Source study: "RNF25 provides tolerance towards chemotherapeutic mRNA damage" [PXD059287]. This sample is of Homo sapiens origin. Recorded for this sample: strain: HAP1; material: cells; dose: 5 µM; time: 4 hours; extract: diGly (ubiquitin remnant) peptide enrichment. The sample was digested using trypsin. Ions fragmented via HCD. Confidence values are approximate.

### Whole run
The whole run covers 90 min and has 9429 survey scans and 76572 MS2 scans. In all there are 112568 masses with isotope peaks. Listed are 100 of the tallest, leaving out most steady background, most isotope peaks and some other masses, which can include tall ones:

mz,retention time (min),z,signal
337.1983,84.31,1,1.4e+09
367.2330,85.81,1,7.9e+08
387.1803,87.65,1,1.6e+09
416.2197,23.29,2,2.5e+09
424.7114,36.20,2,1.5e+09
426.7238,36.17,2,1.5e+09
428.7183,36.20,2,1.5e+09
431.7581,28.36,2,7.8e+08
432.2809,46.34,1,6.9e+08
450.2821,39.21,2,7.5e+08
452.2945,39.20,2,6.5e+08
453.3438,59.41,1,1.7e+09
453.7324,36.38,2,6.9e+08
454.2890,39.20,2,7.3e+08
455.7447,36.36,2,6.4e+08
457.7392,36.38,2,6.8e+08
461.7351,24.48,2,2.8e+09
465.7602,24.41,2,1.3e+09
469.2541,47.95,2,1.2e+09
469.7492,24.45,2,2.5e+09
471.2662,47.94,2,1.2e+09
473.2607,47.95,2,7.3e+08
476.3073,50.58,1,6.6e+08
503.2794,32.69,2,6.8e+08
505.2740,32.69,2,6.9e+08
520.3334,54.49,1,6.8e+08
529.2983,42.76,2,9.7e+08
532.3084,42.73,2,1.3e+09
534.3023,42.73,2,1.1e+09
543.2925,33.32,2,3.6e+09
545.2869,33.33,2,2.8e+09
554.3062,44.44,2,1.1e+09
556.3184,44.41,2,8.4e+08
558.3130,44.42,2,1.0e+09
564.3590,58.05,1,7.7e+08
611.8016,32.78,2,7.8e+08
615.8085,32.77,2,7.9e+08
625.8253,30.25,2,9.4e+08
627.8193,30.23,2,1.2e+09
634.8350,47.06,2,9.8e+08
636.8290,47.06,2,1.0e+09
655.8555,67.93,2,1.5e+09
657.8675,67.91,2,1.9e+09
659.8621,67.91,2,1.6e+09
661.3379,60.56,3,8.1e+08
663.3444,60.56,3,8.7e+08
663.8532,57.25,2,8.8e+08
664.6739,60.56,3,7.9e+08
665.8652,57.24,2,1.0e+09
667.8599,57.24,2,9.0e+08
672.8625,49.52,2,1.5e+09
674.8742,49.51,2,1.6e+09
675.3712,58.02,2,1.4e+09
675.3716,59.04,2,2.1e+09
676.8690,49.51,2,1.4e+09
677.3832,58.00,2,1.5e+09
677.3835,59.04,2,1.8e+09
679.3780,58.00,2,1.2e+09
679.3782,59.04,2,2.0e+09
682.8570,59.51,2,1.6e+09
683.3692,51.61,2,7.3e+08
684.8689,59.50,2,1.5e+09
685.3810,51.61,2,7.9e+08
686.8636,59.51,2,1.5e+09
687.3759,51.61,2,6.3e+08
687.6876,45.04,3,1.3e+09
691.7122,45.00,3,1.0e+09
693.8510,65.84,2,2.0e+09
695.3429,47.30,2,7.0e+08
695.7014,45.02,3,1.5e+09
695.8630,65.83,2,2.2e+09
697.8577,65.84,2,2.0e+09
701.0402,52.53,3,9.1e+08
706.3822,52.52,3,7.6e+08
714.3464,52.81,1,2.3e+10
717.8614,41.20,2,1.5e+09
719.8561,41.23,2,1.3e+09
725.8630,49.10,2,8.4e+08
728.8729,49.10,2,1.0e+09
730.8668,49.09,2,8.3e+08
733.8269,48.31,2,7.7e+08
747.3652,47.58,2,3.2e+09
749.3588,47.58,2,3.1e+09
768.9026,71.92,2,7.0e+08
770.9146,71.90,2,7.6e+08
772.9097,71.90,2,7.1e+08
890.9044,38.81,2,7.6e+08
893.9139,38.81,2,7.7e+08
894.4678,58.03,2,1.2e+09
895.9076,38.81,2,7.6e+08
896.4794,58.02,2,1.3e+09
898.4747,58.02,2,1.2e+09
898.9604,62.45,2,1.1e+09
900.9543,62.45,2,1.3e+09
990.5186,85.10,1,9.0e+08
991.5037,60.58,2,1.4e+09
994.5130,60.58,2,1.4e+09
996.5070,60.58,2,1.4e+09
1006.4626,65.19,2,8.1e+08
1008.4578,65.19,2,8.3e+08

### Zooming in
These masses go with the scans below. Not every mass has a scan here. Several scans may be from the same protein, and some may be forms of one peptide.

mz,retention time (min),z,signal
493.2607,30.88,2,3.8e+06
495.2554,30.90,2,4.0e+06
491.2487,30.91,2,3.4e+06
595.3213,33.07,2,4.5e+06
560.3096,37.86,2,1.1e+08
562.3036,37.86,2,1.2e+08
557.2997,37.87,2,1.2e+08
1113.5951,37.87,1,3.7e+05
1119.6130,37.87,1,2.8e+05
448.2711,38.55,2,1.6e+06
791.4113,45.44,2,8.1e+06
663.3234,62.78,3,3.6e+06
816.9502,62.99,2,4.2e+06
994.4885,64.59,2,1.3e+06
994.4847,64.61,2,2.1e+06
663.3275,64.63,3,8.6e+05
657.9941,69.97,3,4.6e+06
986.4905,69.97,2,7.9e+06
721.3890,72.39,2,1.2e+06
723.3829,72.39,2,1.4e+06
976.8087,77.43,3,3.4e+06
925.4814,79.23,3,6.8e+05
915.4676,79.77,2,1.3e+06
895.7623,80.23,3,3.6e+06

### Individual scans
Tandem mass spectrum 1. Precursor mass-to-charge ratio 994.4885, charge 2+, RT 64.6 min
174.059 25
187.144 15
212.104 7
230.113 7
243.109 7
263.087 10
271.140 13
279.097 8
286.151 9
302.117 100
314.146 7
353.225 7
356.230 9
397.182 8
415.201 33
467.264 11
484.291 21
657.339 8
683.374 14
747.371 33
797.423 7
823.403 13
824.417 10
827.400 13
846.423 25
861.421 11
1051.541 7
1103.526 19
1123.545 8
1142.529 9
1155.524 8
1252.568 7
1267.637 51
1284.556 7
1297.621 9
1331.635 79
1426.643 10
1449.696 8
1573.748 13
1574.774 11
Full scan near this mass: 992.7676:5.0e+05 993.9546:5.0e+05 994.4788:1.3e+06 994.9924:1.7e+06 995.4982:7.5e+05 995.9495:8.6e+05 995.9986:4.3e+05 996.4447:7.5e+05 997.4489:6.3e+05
Annotated peaks: 174.059 -> b1, 212.104 -> int NP, 302.117 -> b2, 356.230 -> y3-H2O, 415.201 -> b3, 484.291 -> int QLK[GG], 657.339 -> b4, 683.374 -> y6-CH4SO, 747.371 -> y6, 861.421 -> y7, 1267.637 -> y11-CH4SO, 1331.635 -> y11, 1449.696 -> b11-H2O
Suggested sequence: [Acetyl]-MQLK[GG]PMEINPEM[Oxidation]LNK (99%)

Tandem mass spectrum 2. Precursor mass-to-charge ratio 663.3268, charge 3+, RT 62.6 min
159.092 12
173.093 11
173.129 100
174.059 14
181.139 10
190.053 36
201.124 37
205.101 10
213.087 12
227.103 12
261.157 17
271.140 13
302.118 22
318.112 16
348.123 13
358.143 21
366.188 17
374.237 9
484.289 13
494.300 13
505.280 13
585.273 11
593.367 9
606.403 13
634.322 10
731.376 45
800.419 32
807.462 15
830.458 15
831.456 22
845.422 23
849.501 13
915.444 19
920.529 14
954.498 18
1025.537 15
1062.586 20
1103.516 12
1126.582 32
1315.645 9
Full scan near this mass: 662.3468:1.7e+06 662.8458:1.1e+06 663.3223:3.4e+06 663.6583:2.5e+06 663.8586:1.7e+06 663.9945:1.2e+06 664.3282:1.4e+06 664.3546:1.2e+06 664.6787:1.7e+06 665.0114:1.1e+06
Annotated peaks: 190.053 -> b1, 261.157 -> y2, 318.112 -> b2, 358.143 -> int PME, 366.188 -> y6++, 374.237 -> y3, 484.289 -> int QLK[GG], 505.280 -> y4, 585.273 -> int PMEIN, 634.322 -> y5, 731.376 -> y6, 845.422 -> y7, 1315.645 -> y11
Suggested sequence: [Acetyl]-M[Oxidation]QLK[GG]PMEINPEMLNK (85%) / [Acetyl]-MQLK[GG]PM[Oxidation]EINPEMLNK (15%)
Positional isomers that this scan does not fully resolve.
Looks chimeric with: TVTAM[Oxidation]DVVYALK (2+, m/z 663.85): 201.124 -> b2, 494.300 -> y4, 593.367 -> y5, 807.462 -> y7, 954.498 -> y8, 1025.537 -> y9, 1126.582 -> y10

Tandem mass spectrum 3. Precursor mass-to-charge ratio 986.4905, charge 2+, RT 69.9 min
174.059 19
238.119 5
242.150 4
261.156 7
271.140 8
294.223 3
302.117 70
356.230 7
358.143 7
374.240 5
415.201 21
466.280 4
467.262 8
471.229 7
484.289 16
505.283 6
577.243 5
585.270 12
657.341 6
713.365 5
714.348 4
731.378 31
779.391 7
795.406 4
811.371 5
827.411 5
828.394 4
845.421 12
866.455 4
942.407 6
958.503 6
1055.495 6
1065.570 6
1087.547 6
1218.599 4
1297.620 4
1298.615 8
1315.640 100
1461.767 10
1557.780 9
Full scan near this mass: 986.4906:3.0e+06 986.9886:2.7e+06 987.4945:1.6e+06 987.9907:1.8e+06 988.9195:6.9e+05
Relative to scan 2, this peptide measures about 15.99 Da lighter. Shared peaks include that scan's y2, y3, y4, y6, y7 and y11. Shifted by that mass: that scan's b1 to 174.059, b2 to 302.117.
Annotated peaks: 174.059 -> b1, 242.150 -> int QL, 261.156 -> y2, 302.117 -> b2, 356.230 -> y3-H2O, 358.143 -> int PME, 374.240 -> y3, 415.201 -> b3, 471.229 -> int PMEI, 484.289 -> int QLK[GG], 505.283 -> y4, 585.270 -> int PMEIN, 657.341 -> b4, 713.365 -> y6-H2O, 714.348 -> y6-NH3, 731.378 -> y6, 779.391 -> y12++, 827.411 -> y7-H2O, 828.394 -> y7-NH3, 845.421 -> y7, 958.503 -> y8, 1087.547 -> y9, 1218.599 -> y10, 1297.620 -> y11-H2O, 1298.615 -> y11-NH3, 1315.640 -> y11, 1557.780 -> y12
Suggested sequence: [Acetyl]-MQLK[GG]PMEINPEMLNK (99%)

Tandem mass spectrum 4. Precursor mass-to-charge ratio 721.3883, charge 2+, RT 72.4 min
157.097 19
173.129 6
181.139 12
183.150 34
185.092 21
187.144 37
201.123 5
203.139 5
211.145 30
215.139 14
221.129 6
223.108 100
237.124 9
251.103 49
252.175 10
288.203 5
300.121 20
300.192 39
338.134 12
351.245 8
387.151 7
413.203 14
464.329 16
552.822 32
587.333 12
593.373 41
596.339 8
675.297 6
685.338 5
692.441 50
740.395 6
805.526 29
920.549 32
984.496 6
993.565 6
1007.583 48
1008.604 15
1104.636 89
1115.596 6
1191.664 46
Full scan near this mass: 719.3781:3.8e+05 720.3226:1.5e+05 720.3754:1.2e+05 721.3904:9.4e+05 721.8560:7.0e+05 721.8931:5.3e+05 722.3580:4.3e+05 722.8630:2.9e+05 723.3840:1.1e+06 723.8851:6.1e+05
Annotated peaks: 157.097 -> int SP-CO, 181.139 -> y1, 185.092 -> int SP, 223.108 -> a2, 251.103 -> b2, 252.175 -> y2, 300.121 -> int PSD, 338.134 -> b3, 351.245 -> y3, 387.151 -> int SPSD, 413.203 -> int PSDL, 464.329 -> y4, 552.822 -> y10++, 587.333 -> y11-H2O++, 593.373 -> y5, 596.339 -> y11++, 692.441 -> y6, 805.526 -> y7, 920.549 -> y8, 1007.583 -> y9, 1104.636 -> y10, 1191.664 -> y11
Suggested sequence: SYSPSDLVELVAR[Label:13C(6)] (99%)

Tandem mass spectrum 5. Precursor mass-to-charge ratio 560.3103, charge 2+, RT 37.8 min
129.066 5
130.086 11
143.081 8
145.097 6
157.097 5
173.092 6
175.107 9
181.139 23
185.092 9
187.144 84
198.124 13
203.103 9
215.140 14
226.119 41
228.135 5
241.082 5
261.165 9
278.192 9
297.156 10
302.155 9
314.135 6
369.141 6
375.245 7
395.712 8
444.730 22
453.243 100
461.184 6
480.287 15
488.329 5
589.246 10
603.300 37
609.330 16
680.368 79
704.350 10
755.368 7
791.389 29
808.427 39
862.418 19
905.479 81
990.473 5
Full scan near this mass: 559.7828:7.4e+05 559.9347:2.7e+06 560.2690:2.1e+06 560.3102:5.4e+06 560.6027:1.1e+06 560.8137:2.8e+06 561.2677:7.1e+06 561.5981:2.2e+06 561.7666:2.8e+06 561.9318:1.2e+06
Annotated peaks: 181.139 -> y1, 187.144 -> a2, 198.124 -> int PQ-CO, 215.140 -> b2, 226.119 -> int PQ, 297.156 -> int PQA, 395.712 -> y7-H2O++, 444.730 -> y8-NH3++, 453.243 -> y8++, 480.287 -> y4, 609.330 -> y5, 680.368 -> y6, 808.427 -> y7, 905.479 -> y8
Suggested sequence: TLPQAEALDR[Label:13C(6)] (99%)

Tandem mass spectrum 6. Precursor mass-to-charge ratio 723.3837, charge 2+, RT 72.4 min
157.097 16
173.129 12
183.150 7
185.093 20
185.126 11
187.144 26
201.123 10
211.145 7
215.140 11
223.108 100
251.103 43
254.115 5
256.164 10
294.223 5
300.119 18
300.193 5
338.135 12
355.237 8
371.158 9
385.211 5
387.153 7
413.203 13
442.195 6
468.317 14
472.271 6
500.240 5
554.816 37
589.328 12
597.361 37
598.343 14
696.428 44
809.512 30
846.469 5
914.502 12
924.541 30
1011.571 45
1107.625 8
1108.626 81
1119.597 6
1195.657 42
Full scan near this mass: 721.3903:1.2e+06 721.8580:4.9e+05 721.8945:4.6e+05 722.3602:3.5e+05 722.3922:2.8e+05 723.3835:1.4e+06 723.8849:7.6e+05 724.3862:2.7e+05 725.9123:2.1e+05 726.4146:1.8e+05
Against scan 4, this peptide measures about 3.99 Da heavier. Recurring here: scan 4's b2 and b3. Moved by the same mass: that scan's y1 to 185.126, y2 to 256.164, y3 to 355.237, y4 to 468.317, y5 to 597.361.
Annotated peaks: 157.097 -> int SP-CO, 185.093 -> int SP, 185.126 -> y1, 223.108 -> a2, 251.103 -> b2, 256.164 -> y2, 300.119 -> int PSD, 338.135 -> b3, 355.237 -> y3, 387.153 -> int SPSD, 413.203 -> int PSDL, 468.317 -> y4, 554.816 -> y10++, 589.328 -> y11-H2O++, 597.361 -> y5, 696.428 -> y6, 809.512 -> y7, 924.541 -> y8, 1011.571 -> y9, 1108.626 -> y10, 1195.657 -> y11
Suggested sequence: SYSPSDLVELVAR[Label:13C(6)15N(4)] (99%)

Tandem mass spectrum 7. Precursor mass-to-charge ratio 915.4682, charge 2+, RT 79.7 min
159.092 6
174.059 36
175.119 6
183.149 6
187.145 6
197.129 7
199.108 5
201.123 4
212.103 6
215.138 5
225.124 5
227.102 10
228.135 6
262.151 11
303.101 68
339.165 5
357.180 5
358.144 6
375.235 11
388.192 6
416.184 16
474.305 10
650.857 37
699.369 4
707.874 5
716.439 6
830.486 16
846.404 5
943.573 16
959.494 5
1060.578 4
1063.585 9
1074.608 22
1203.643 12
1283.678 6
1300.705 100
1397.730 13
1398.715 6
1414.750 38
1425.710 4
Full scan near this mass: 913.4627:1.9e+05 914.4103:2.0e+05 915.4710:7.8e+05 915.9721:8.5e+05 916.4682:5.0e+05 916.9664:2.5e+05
Annotated peaks: 174.059 -> b1, 175.119 -> y1, 199.108 -> int PE-CO, 201.123 -> int LS, 212.103 -> int NP, 227.102 -> int PE, 228.135 -> int IN, 262.151 -> y2, 303.101 -> b2, 339.165 -> int EIN-H2O, 357.180 -> int EIN, 358.144 -> int PEM, 375.235 -> y3, 388.192 -> a3, 416.184 -> b3, 474.305 -> y4, 650.857 -> y10++, 699.369 -> y11-NH3++, 707.874 -> y11++, 716.439 -> y5, 830.486 -> y6, 943.573 -> y7, 1074.608 -> y8, 1203.643 -> y9, 1283.678 -> y10-NH3, 1300.705 -> y10, 1397.730 -> y11-NH3, 1414.750 -> y11
Suggested sequence: [Acetyl]-MEINPEMLNK[GG]VLSR (99%)

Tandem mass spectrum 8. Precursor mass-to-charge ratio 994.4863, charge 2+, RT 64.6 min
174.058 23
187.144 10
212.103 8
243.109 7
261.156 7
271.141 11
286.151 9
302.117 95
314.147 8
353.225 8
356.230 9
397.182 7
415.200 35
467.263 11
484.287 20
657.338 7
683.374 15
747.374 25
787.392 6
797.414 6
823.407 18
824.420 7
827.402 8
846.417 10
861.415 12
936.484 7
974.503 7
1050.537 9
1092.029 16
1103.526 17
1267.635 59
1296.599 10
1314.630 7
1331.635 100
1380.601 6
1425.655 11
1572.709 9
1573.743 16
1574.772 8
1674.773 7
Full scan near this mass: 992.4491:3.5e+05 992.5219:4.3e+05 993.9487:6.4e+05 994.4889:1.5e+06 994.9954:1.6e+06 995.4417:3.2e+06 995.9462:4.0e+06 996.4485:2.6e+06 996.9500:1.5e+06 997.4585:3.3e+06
The same precursor as scan 1 and at about the same time. Recurring here: scan 1's b1, b2, b3, b4, y6, y7 and y11.
Annotated peaks: 174.058 -> b1, 212.103 -> int NP, 261.156 -> y2, 302.117 -> b2, 356.230 -> y3-H2O, 415.200 -> b3, 484.287 -> int QLK[GG], 657.338 -> b4, 683.374 -> y6-CH4SO, 747.374 -> y6, 787.392 -> y12++, 797.414 -> y7-CH4SO, 861.415 -> y7, 974.503 -> y8, 1103.526 -> y9, 1267.635 -> y11-CH4SO, 1314.630 -> y11-NH3, 1331.635 -> y11
Suggested sequence: [Acetyl]-MQLK[GG]PMEINPEM[Oxidation]LNK (99%)

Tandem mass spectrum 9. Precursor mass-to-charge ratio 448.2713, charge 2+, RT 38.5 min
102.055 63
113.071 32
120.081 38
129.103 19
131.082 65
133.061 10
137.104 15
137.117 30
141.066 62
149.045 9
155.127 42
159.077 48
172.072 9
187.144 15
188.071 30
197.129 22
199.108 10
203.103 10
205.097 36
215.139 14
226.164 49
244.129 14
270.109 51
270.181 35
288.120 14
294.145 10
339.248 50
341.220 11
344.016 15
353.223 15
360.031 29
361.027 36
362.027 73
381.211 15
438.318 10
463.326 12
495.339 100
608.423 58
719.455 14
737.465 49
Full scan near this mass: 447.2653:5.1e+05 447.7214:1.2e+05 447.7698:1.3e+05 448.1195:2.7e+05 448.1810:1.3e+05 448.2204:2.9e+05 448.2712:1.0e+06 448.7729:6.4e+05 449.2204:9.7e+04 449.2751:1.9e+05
Annotated peaks: 102.055 -> imm(E), 131.082 -> a2, 137.117 -> y1-H2O, 141.066 -> b2-H2O, 155.127 -> y1, 159.077 -> b2, 226.164 -> y2, 270.109 -> b3-H2O, 270.181 -> int IGV, 288.120 -> b3, 339.248 -> y3, 341.220 -> int GVLA, 438.318 -> y4, 495.339 -> y5, 608.423 -> y6, 719.455 -> y7-H2O, 737.465 -> y7
Suggested sequence: GTEIGVLAK[Label:13C(6)15N(2)] (99%)

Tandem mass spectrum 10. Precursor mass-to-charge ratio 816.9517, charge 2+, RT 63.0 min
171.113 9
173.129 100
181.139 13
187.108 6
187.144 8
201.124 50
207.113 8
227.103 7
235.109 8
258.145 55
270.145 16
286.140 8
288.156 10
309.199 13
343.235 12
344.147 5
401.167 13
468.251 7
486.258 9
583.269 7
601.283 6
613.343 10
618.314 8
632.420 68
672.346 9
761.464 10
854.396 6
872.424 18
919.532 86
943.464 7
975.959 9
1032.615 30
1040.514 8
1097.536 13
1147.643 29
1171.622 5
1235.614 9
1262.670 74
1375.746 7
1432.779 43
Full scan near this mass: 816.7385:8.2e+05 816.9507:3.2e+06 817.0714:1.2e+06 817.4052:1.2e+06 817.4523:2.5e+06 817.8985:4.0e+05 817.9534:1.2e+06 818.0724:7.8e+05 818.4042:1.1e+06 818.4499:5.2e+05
Annotated peaks: 171.113 -> int GI, 173.129 -> a2, 181.139 -> y1, 201.124 -> b2, 227.103 -> int EP, 258.145 -> b3, 286.140 -> int GID, 309.199 -> y2, 344.147 -> int IDD, 401.167 -> int GIDD, 468.251 -> b5-H2O, 486.258 -> b5, 583.269 -> b6-H2O, 601.283 -> b6, 632.420 -> y5, 761.464 -> y6, 919.532 -> y8, 1032.615 -> y9, 1147.643 -> y10, 1262.670 -> y11, 1375.746 -> y12, 1432.779 -> y13
Suggested sequence: TVGIDDLTGEPLIQR[Label:13C(6)] (99%)

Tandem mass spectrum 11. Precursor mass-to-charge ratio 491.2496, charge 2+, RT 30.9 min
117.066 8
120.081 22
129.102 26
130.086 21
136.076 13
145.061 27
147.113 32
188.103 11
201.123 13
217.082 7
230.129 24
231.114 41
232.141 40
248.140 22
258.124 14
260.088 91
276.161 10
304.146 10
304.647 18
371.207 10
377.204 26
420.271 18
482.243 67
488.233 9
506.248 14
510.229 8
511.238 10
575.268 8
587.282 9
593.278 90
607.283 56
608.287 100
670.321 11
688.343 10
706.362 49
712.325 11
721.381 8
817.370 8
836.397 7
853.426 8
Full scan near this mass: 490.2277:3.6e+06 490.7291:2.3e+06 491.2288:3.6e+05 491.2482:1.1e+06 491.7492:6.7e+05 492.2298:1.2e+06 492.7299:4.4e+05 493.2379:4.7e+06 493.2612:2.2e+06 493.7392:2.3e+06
Annotated peaks: 120.081 -> imm(F), 129.102 -> y1-H2O, 130.086 -> y1-NH3, 147.113 -> y1, 201.123 -> int LS, 217.082 -> int SE, 248.140 -> a2, 258.124 -> b2-H2O, 371.207 -> b3-H2O, 377.204 -> y3, 482.243 -> prec-H2O++, 488.233 -> y4-H2O, 506.248 -> y4, 575.268 -> y5-H2O, 587.282 -> b5-H2O, 593.278 -> y5, 706.362 -> y6, 817.370 -> b7-H2O, 836.397 -> y7-NH3, 853.426 -> y7
Suggested sequence: QFLSETEK (99%)

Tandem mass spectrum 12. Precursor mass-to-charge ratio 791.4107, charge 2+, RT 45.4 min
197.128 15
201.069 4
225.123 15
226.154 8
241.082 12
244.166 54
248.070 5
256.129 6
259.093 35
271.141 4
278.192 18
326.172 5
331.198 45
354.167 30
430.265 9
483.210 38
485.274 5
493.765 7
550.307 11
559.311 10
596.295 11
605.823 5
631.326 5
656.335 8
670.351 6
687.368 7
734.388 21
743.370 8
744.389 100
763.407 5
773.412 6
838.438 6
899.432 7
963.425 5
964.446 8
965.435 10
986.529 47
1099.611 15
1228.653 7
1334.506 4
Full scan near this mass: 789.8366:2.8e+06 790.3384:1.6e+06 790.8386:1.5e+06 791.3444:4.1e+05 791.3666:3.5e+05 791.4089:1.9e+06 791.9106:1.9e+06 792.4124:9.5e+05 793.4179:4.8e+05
Annotated peaks: 197.128 -> a2, 225.123 -> b2, 226.154 -> y2-H2O, 241.082 -> int EE-H2O, 244.166 -> y2, 259.093 -> int EE, 326.172 -> a3, 331.198 -> y3, 354.167 -> b3, 430.265 -> y4, 483.210 -> b4, 485.274 -> int ELK[GG], 493.765 -> y8++, 550.307 -> y9++, 559.311 -> y5, 596.295 -> b5, 605.823 -> y10-H2O++, 687.368 -> y6, 744.389 -> y7, 838.438 -> b6, 986.529 -> y8, 1099.611 -> y9, 1228.653 -> y10
Suggested sequence: [Gln->pyro-Glu]-QIEELK[GG]GQEVSPK (99%)

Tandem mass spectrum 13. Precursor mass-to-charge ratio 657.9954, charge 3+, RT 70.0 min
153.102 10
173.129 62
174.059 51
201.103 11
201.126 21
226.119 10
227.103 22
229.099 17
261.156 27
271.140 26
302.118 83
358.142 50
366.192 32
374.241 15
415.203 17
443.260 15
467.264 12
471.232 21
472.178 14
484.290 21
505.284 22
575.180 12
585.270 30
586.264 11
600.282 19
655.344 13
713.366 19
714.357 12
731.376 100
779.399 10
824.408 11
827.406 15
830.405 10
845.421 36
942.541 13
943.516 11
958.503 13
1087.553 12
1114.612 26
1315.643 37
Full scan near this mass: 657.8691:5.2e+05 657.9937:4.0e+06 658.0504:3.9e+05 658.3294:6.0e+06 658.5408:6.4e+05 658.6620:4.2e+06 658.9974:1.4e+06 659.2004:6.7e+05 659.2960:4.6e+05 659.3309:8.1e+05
Same neutral mass as scan 3, in a different charge state and at about the same time. Recurring here: scan 3's y3, y4, y6, y7, y8, y9, y11 and y12++.
Annotated peaks: 174.059 -> b1, 227.103 -> int PE, 229.099 -> int PM, 261.156 -> y2, 302.118 -> b2, 358.142 -> int PME, 366.192 -> y6++, 374.241 -> y3, 415.203 -> b3, 471.232 -> int PMEI, 484.290 -> int QLK[GG], 505.284 -> y4, 585.270 -> int PMEIN, 600.282 -> int K[GG]PME, 713.366 -> y6-H2O, 714.357 -> y6-NH3, 731.376 -> y6, 779.399 -> y12++, 827.406 -> y7-H2O, 845.421 -> y7, 958.503 -> y8, 1087.553 -> y9, 1315.643 -> y11
Suggested sequence: [Acetyl]-MQLK[GG]PMEINPEMLNK (99%)

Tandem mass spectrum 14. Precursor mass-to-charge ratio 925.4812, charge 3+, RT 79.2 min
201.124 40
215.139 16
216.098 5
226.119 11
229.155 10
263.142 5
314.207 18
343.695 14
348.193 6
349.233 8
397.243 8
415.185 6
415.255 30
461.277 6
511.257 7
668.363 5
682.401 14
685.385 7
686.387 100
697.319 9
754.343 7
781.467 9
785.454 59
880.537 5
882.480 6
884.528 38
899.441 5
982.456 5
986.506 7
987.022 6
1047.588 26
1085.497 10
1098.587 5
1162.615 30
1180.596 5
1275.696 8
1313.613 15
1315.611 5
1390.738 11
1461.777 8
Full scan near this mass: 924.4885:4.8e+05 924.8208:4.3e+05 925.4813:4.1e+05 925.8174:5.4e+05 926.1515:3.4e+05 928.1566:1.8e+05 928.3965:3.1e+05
Annotated peaks: 201.124 -> b2, 215.139 -> int LT, 216.098 -> int SQ, 226.119 -> int PQ, 263.142 -> int YV, 314.207 -> b3, 343.695 -> y5++, 348.193 -> y2, 397.243 -> b4-H2O, 415.185 -> int ADLD, 415.255 -> b4, 461.277 -> y3, 686.387 -> y5, 785.454 -> y6, 882.480 -> b9-H2O, 884.528 -> y7, 986.506 -> y17++, 1047.588 -> y8, 1098.587 -> b11, 1162.615 -> y9, 1180.596 -> y21++, 1275.696 -> y10, 1390.738 -> y11, 1461.777 -> y12
Suggested sequence: TVLTPFSGPPTSQADLDYVVPQIYR[Label:13C(6)15N(4)] (99%)

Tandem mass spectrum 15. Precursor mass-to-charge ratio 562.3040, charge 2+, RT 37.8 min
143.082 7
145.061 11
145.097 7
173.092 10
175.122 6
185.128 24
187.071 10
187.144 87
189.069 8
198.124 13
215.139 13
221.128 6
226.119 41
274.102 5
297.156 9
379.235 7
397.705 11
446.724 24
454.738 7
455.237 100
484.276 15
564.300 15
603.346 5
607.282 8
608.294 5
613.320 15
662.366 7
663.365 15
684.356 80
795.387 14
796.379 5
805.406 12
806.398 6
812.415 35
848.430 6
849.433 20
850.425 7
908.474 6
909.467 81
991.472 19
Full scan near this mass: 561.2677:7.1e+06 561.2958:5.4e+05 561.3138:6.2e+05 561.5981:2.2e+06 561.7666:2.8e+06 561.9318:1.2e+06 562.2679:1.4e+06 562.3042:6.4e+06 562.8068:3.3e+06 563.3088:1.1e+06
Relative to scan 5, the neutral mass is about 3.99 Da heavier. Shared peaks include that scan's b2. Shifted by that mass: scan 5's y1 to 185.128, y4 to 484.276, y5 to 613.320, y6 to 684.356, y7 to 812.415.
Annotated peaks: 185.128 -> y1, 187.144 -> a2, 198.124 -> int PQ-CO, 215.139 -> b2, 226.119 -> int PQ, 297.156 -> int PQA, 397.705 -> y7-H2O++, 446.724 -> y8-NH3++, 455.237 -> y8++, 484.276 -> y4, 613.320 -> y5, 684.356 -> y6, 795.387 -> y7-NH3, 812.415 -> y7, 909.467 -> y8
Suggested sequence: TLPQAEALDR[Label:13C(6)15N(4)] (99%)

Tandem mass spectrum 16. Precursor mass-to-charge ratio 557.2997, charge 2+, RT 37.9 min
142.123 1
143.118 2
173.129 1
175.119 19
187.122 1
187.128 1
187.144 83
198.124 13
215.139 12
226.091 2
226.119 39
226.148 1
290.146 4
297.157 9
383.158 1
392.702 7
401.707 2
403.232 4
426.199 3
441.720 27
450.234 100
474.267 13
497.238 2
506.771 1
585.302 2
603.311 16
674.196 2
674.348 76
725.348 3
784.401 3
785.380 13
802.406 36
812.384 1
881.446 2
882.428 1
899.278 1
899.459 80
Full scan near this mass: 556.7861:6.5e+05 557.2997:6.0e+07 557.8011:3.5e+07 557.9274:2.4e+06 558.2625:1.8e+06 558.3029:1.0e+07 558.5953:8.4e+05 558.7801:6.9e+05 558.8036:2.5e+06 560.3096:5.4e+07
Relative to scan 5, this peptide measures about 6.02 Da lighter. Recurring here: scan 5's b2. Shifted by that mass: scan 5's y1 to 175.119, y4 to 474.267, y5 to 603.311, y6 to 674.348, y7 to 802.406.
Annotated peaks: 175.119 -> y1, 187.144 -> a2, 198.124 -> int PQ-CO, 215.139 -> b2, 226.119 -> int PQ, 290.146 -> y2, 297.157 -> int PQA, 392.702 -> y7-H2O++, 401.707 -> y7++, 403.232 -> y3, 426.199 -> int PQAE, 441.720 -> y8-NH3++, 450.234 -> y8++, 474.267 -> y4, 497.238 -> int PQAEA, 506.771 -> y9++, 585.302 -> y5-H2O, 603.311 -> y5, 674.348 -> y6, 784.401 -> y7-H2O, 785.380 -> y7-NH3, 802.406 -> y7, 881.446 -> y8-H2O, 882.428 -> y8-NH3, 899.459 -> y8
Suggested sequence: TLPQAEALDR (99%)

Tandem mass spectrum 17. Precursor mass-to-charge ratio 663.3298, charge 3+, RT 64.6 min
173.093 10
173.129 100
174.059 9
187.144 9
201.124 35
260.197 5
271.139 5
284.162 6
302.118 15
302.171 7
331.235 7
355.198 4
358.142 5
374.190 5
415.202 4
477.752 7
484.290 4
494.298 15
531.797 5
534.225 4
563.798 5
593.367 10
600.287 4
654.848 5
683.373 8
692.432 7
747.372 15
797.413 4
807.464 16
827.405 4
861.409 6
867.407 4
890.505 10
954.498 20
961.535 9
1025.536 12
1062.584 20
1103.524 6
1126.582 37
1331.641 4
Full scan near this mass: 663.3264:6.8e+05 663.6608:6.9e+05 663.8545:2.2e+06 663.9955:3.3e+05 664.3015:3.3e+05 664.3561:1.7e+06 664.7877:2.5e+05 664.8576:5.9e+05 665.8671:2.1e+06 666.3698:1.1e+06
The same neutral mass as scan 1, in a different charge state and at about the same time. Shared peaks include that scan's b1, b2, b3, y6, y7 and y11.
Annotated peaks: 174.059 -> b1, 302.118 -> b2, 374.190 -> y6++, 415.202 -> b3, 683.373 -> y6-CH4SO, 747.372 -> y6, 797.413 -> y7-CH4SO, 861.409 -> y7, 1331.641 -> y11
Suggested sequence: [Acetyl]-MQLK[GG]PMEINPEM[Oxidation]LNK (90%)
Looks chimeric with: TVTAM[Oxidation]DVVYALK (2+, m/z 663.85): 201.124 -> b2, 260.197 -> y2, 302.171 -> b3, 331.235 -> y3, 494.298 -> y4, 593.367 -> y5, 692.432 -> y6, 807.464 -> y7, 954.498 -> y8, 1025.536 -> y9, 1126.582 -> y10

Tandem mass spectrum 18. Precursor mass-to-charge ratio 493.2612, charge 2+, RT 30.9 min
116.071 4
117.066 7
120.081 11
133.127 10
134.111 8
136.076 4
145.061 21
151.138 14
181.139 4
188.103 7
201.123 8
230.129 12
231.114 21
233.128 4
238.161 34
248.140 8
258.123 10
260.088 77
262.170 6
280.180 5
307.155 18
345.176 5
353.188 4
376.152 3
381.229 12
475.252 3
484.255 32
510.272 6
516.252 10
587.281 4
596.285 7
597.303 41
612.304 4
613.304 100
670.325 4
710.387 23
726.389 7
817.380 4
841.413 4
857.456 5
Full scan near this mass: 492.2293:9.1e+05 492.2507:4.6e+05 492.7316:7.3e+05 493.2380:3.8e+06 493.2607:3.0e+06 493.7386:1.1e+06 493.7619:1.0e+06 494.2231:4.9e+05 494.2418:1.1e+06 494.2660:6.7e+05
Relative to scan 11, this peptide measures about 4.02 Da heavier. Shifted by that mass: scan 11's y1 to 151.138, y3 to 381.229, y4 to 510.272, y5 to 597.303, y6 to 710.387.
Annotated peaks: 120.081 -> imm(F), 133.127 -> y1-H2O, 134.111 -> y1-NH3, 151.138 -> y1, 248.140 -> a2, 258.123 -> b2-H2O, 262.170 -> y2-H2O, 280.180 -> y2, 381.229 -> y3, 484.255 -> prec-H2O++, 510.272 -> y4, 587.281 -> b5-H2O, 597.303 -> y5, 710.387 -> y6, 817.380 -> b7-H2O, 857.456 -> y7
Suggested sequence: QFLSETEK[Label:2H(4)] (99%)

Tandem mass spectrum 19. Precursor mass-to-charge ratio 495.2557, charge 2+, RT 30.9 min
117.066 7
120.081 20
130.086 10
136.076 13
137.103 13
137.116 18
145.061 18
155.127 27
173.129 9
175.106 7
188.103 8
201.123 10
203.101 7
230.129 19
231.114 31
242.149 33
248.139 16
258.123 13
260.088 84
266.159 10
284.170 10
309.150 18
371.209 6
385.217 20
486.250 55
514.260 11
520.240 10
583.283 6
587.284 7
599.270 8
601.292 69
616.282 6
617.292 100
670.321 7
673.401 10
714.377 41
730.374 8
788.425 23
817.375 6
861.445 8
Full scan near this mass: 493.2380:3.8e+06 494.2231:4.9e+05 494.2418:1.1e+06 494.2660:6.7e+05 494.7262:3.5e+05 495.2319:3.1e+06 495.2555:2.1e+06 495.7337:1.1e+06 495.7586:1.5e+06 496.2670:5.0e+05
Against scan 11, this peptide measures about 8.01 Da heavier. Moved by the same mass: that scan's y1 to 155.127, y3 to 385.217, y4 to 514.260, y5 to 601.292, y6 to 714.377.
Annotated peaks: 120.081 -> imm(F), 137.116 -> y1-H2O, 155.127 -> y1, 173.129 -> int LS-CO, 201.123 -> int LS, 248.139 -> a2, 258.123 -> b2-H2O, 266.159 -> y2-H2O, 284.170 -> y2, 371.209 -> b3-H2O, 385.217 -> y3, 486.250 -> prec-H2O++, 514.260 -> y4, 583.283 -> y5-H2O, 587.284 -> b5-H2O, 601.292 -> y5, 714.377 -> y6, 817.375 -> b7-H2O, 861.445 -> y7
Suggested sequence: QFLSETEK[Label:13C(6)15N(2)] (99%)

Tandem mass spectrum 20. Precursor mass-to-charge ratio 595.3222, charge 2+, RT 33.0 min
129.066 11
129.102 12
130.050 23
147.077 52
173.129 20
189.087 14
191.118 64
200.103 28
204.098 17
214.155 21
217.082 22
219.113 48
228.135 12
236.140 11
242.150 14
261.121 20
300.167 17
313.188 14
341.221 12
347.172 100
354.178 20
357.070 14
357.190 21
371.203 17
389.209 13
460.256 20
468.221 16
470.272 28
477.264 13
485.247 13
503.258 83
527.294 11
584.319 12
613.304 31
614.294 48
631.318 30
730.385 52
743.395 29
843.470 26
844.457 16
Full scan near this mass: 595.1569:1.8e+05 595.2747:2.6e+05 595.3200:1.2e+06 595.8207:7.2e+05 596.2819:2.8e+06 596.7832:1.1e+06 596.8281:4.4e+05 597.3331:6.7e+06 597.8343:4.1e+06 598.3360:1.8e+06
Annotated peaks: 129.066 -> y1-H2O, 130.050 -> y1-NH3, 147.077 -> y1, 191.118 -> a2, 200.103 -> int AQ, 204.098 -> y2, 214.155 -> int QI-CO, 219.113 -> b2, 228.135 -> int VQ, 242.150 -> int QI, 261.121 -> y3, 300.167 -> int K[GG]G, 313.188 -> int AQI, 341.221 -> int QIV, 347.172 -> b3, 357.190 -> int K[GG]GG, 371.203 -> int QK[GG], 460.256 -> b4, 470.272 -> int VQK[GG], 485.247 -> y4-H2O, 503.258 -> y4, 527.294 -> int VQK[GG]G, 614.294 -> y5-NH3, 631.318 -> y5, 730.385 -> y6, 843.470 -> y7
Suggested sequence: FAQIVQK[GG]GGQ (99%)

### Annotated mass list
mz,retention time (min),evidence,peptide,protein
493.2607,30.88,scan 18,QFLSETEK[Label:2H(4)],UCHL1
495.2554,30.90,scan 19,QFLSETEK[Label:13C(6)15N(2)],UCHL1
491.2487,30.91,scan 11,QFLSETEK,UCHL1
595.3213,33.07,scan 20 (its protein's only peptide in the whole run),FAQIVQK[GG]GGQ,TIMM8B (rests on one peptide)
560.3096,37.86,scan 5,TLPQAEALDR[Label:13C(6)],AK3
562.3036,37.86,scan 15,TLPQAEALDR[Label:13C(6)15N(4)],AK3
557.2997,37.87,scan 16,TLPQAEALDR,AK3
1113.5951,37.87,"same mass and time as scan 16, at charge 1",TLPQAEALDR,AK3
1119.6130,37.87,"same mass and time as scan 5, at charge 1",TLPQAEALDR[Label:13C(6)],AK3
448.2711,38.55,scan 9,GTEIGVLAK[Label:13C(6)15N(2)],AK3
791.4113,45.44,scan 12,[Gln->pyro-Glu]-QIEELK[GG]GQEVSPK,UCHL1
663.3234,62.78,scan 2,[Acetyl]-M[Oxidation]QLK[GG]PMEINPEMLNK (site uncertain),UCHL1
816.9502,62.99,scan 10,TVGIDDLTGEPLIQR[Label:13C(6)],AK3
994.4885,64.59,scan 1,[Acetyl]-MQLK[GG]PMEINPEM[Oxidation]LNK,UCHL1
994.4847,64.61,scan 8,[Acetyl]-MQLK[GG]PMEINPEM[Oxidation]LNK,UCHL1
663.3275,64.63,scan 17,[Acetyl]-MQLK[GG]PMEINPEM[Oxidation]LNK,UCHL1
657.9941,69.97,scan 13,[Acetyl]-MQLK[GG]PMEINPEMLNK,UCHL1
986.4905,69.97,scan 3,[Acetyl]-MQLK[GG]PMEINPEMLNK,UCHL1
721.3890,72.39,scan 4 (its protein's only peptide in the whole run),SYSPSDLVELVAR[Label:13C(6)],ELP3 (rests on one peptide)
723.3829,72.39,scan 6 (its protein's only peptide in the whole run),SYSPSDLVELVAR[Label:13C(6)15N(4)],ELP3 (rests on one peptide)
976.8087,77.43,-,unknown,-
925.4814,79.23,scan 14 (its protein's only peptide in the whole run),TVLTPFSGPPTSQADLDYVVPQIYR[Label:13C(6)15N(4)],PIGO (rests on one peptide)
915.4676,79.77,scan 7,[Acetyl]-MEINPEMLNK[GG]VLSR,UCHL1
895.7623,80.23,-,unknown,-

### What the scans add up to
- Scans 1, 2, 3, 7, 8, 11, 12, 13, 17, 18 and 19: 4 peptides of Ubiquitin carboxyl-terminal hydrolase isozyme L1 (UCHL1, P09936). These scans cover residues 1-19, 66-78 and 116-123 of its 223 residues.
- Scans 5, 9, 10, 15 and 16: 3 peptides of GTP:AMP phosphotransferase AK3, mitochondrial (AK3, Q9UIJ7). These scans cover residues 49-57, 95-104 and 147-161 of its 227 residues.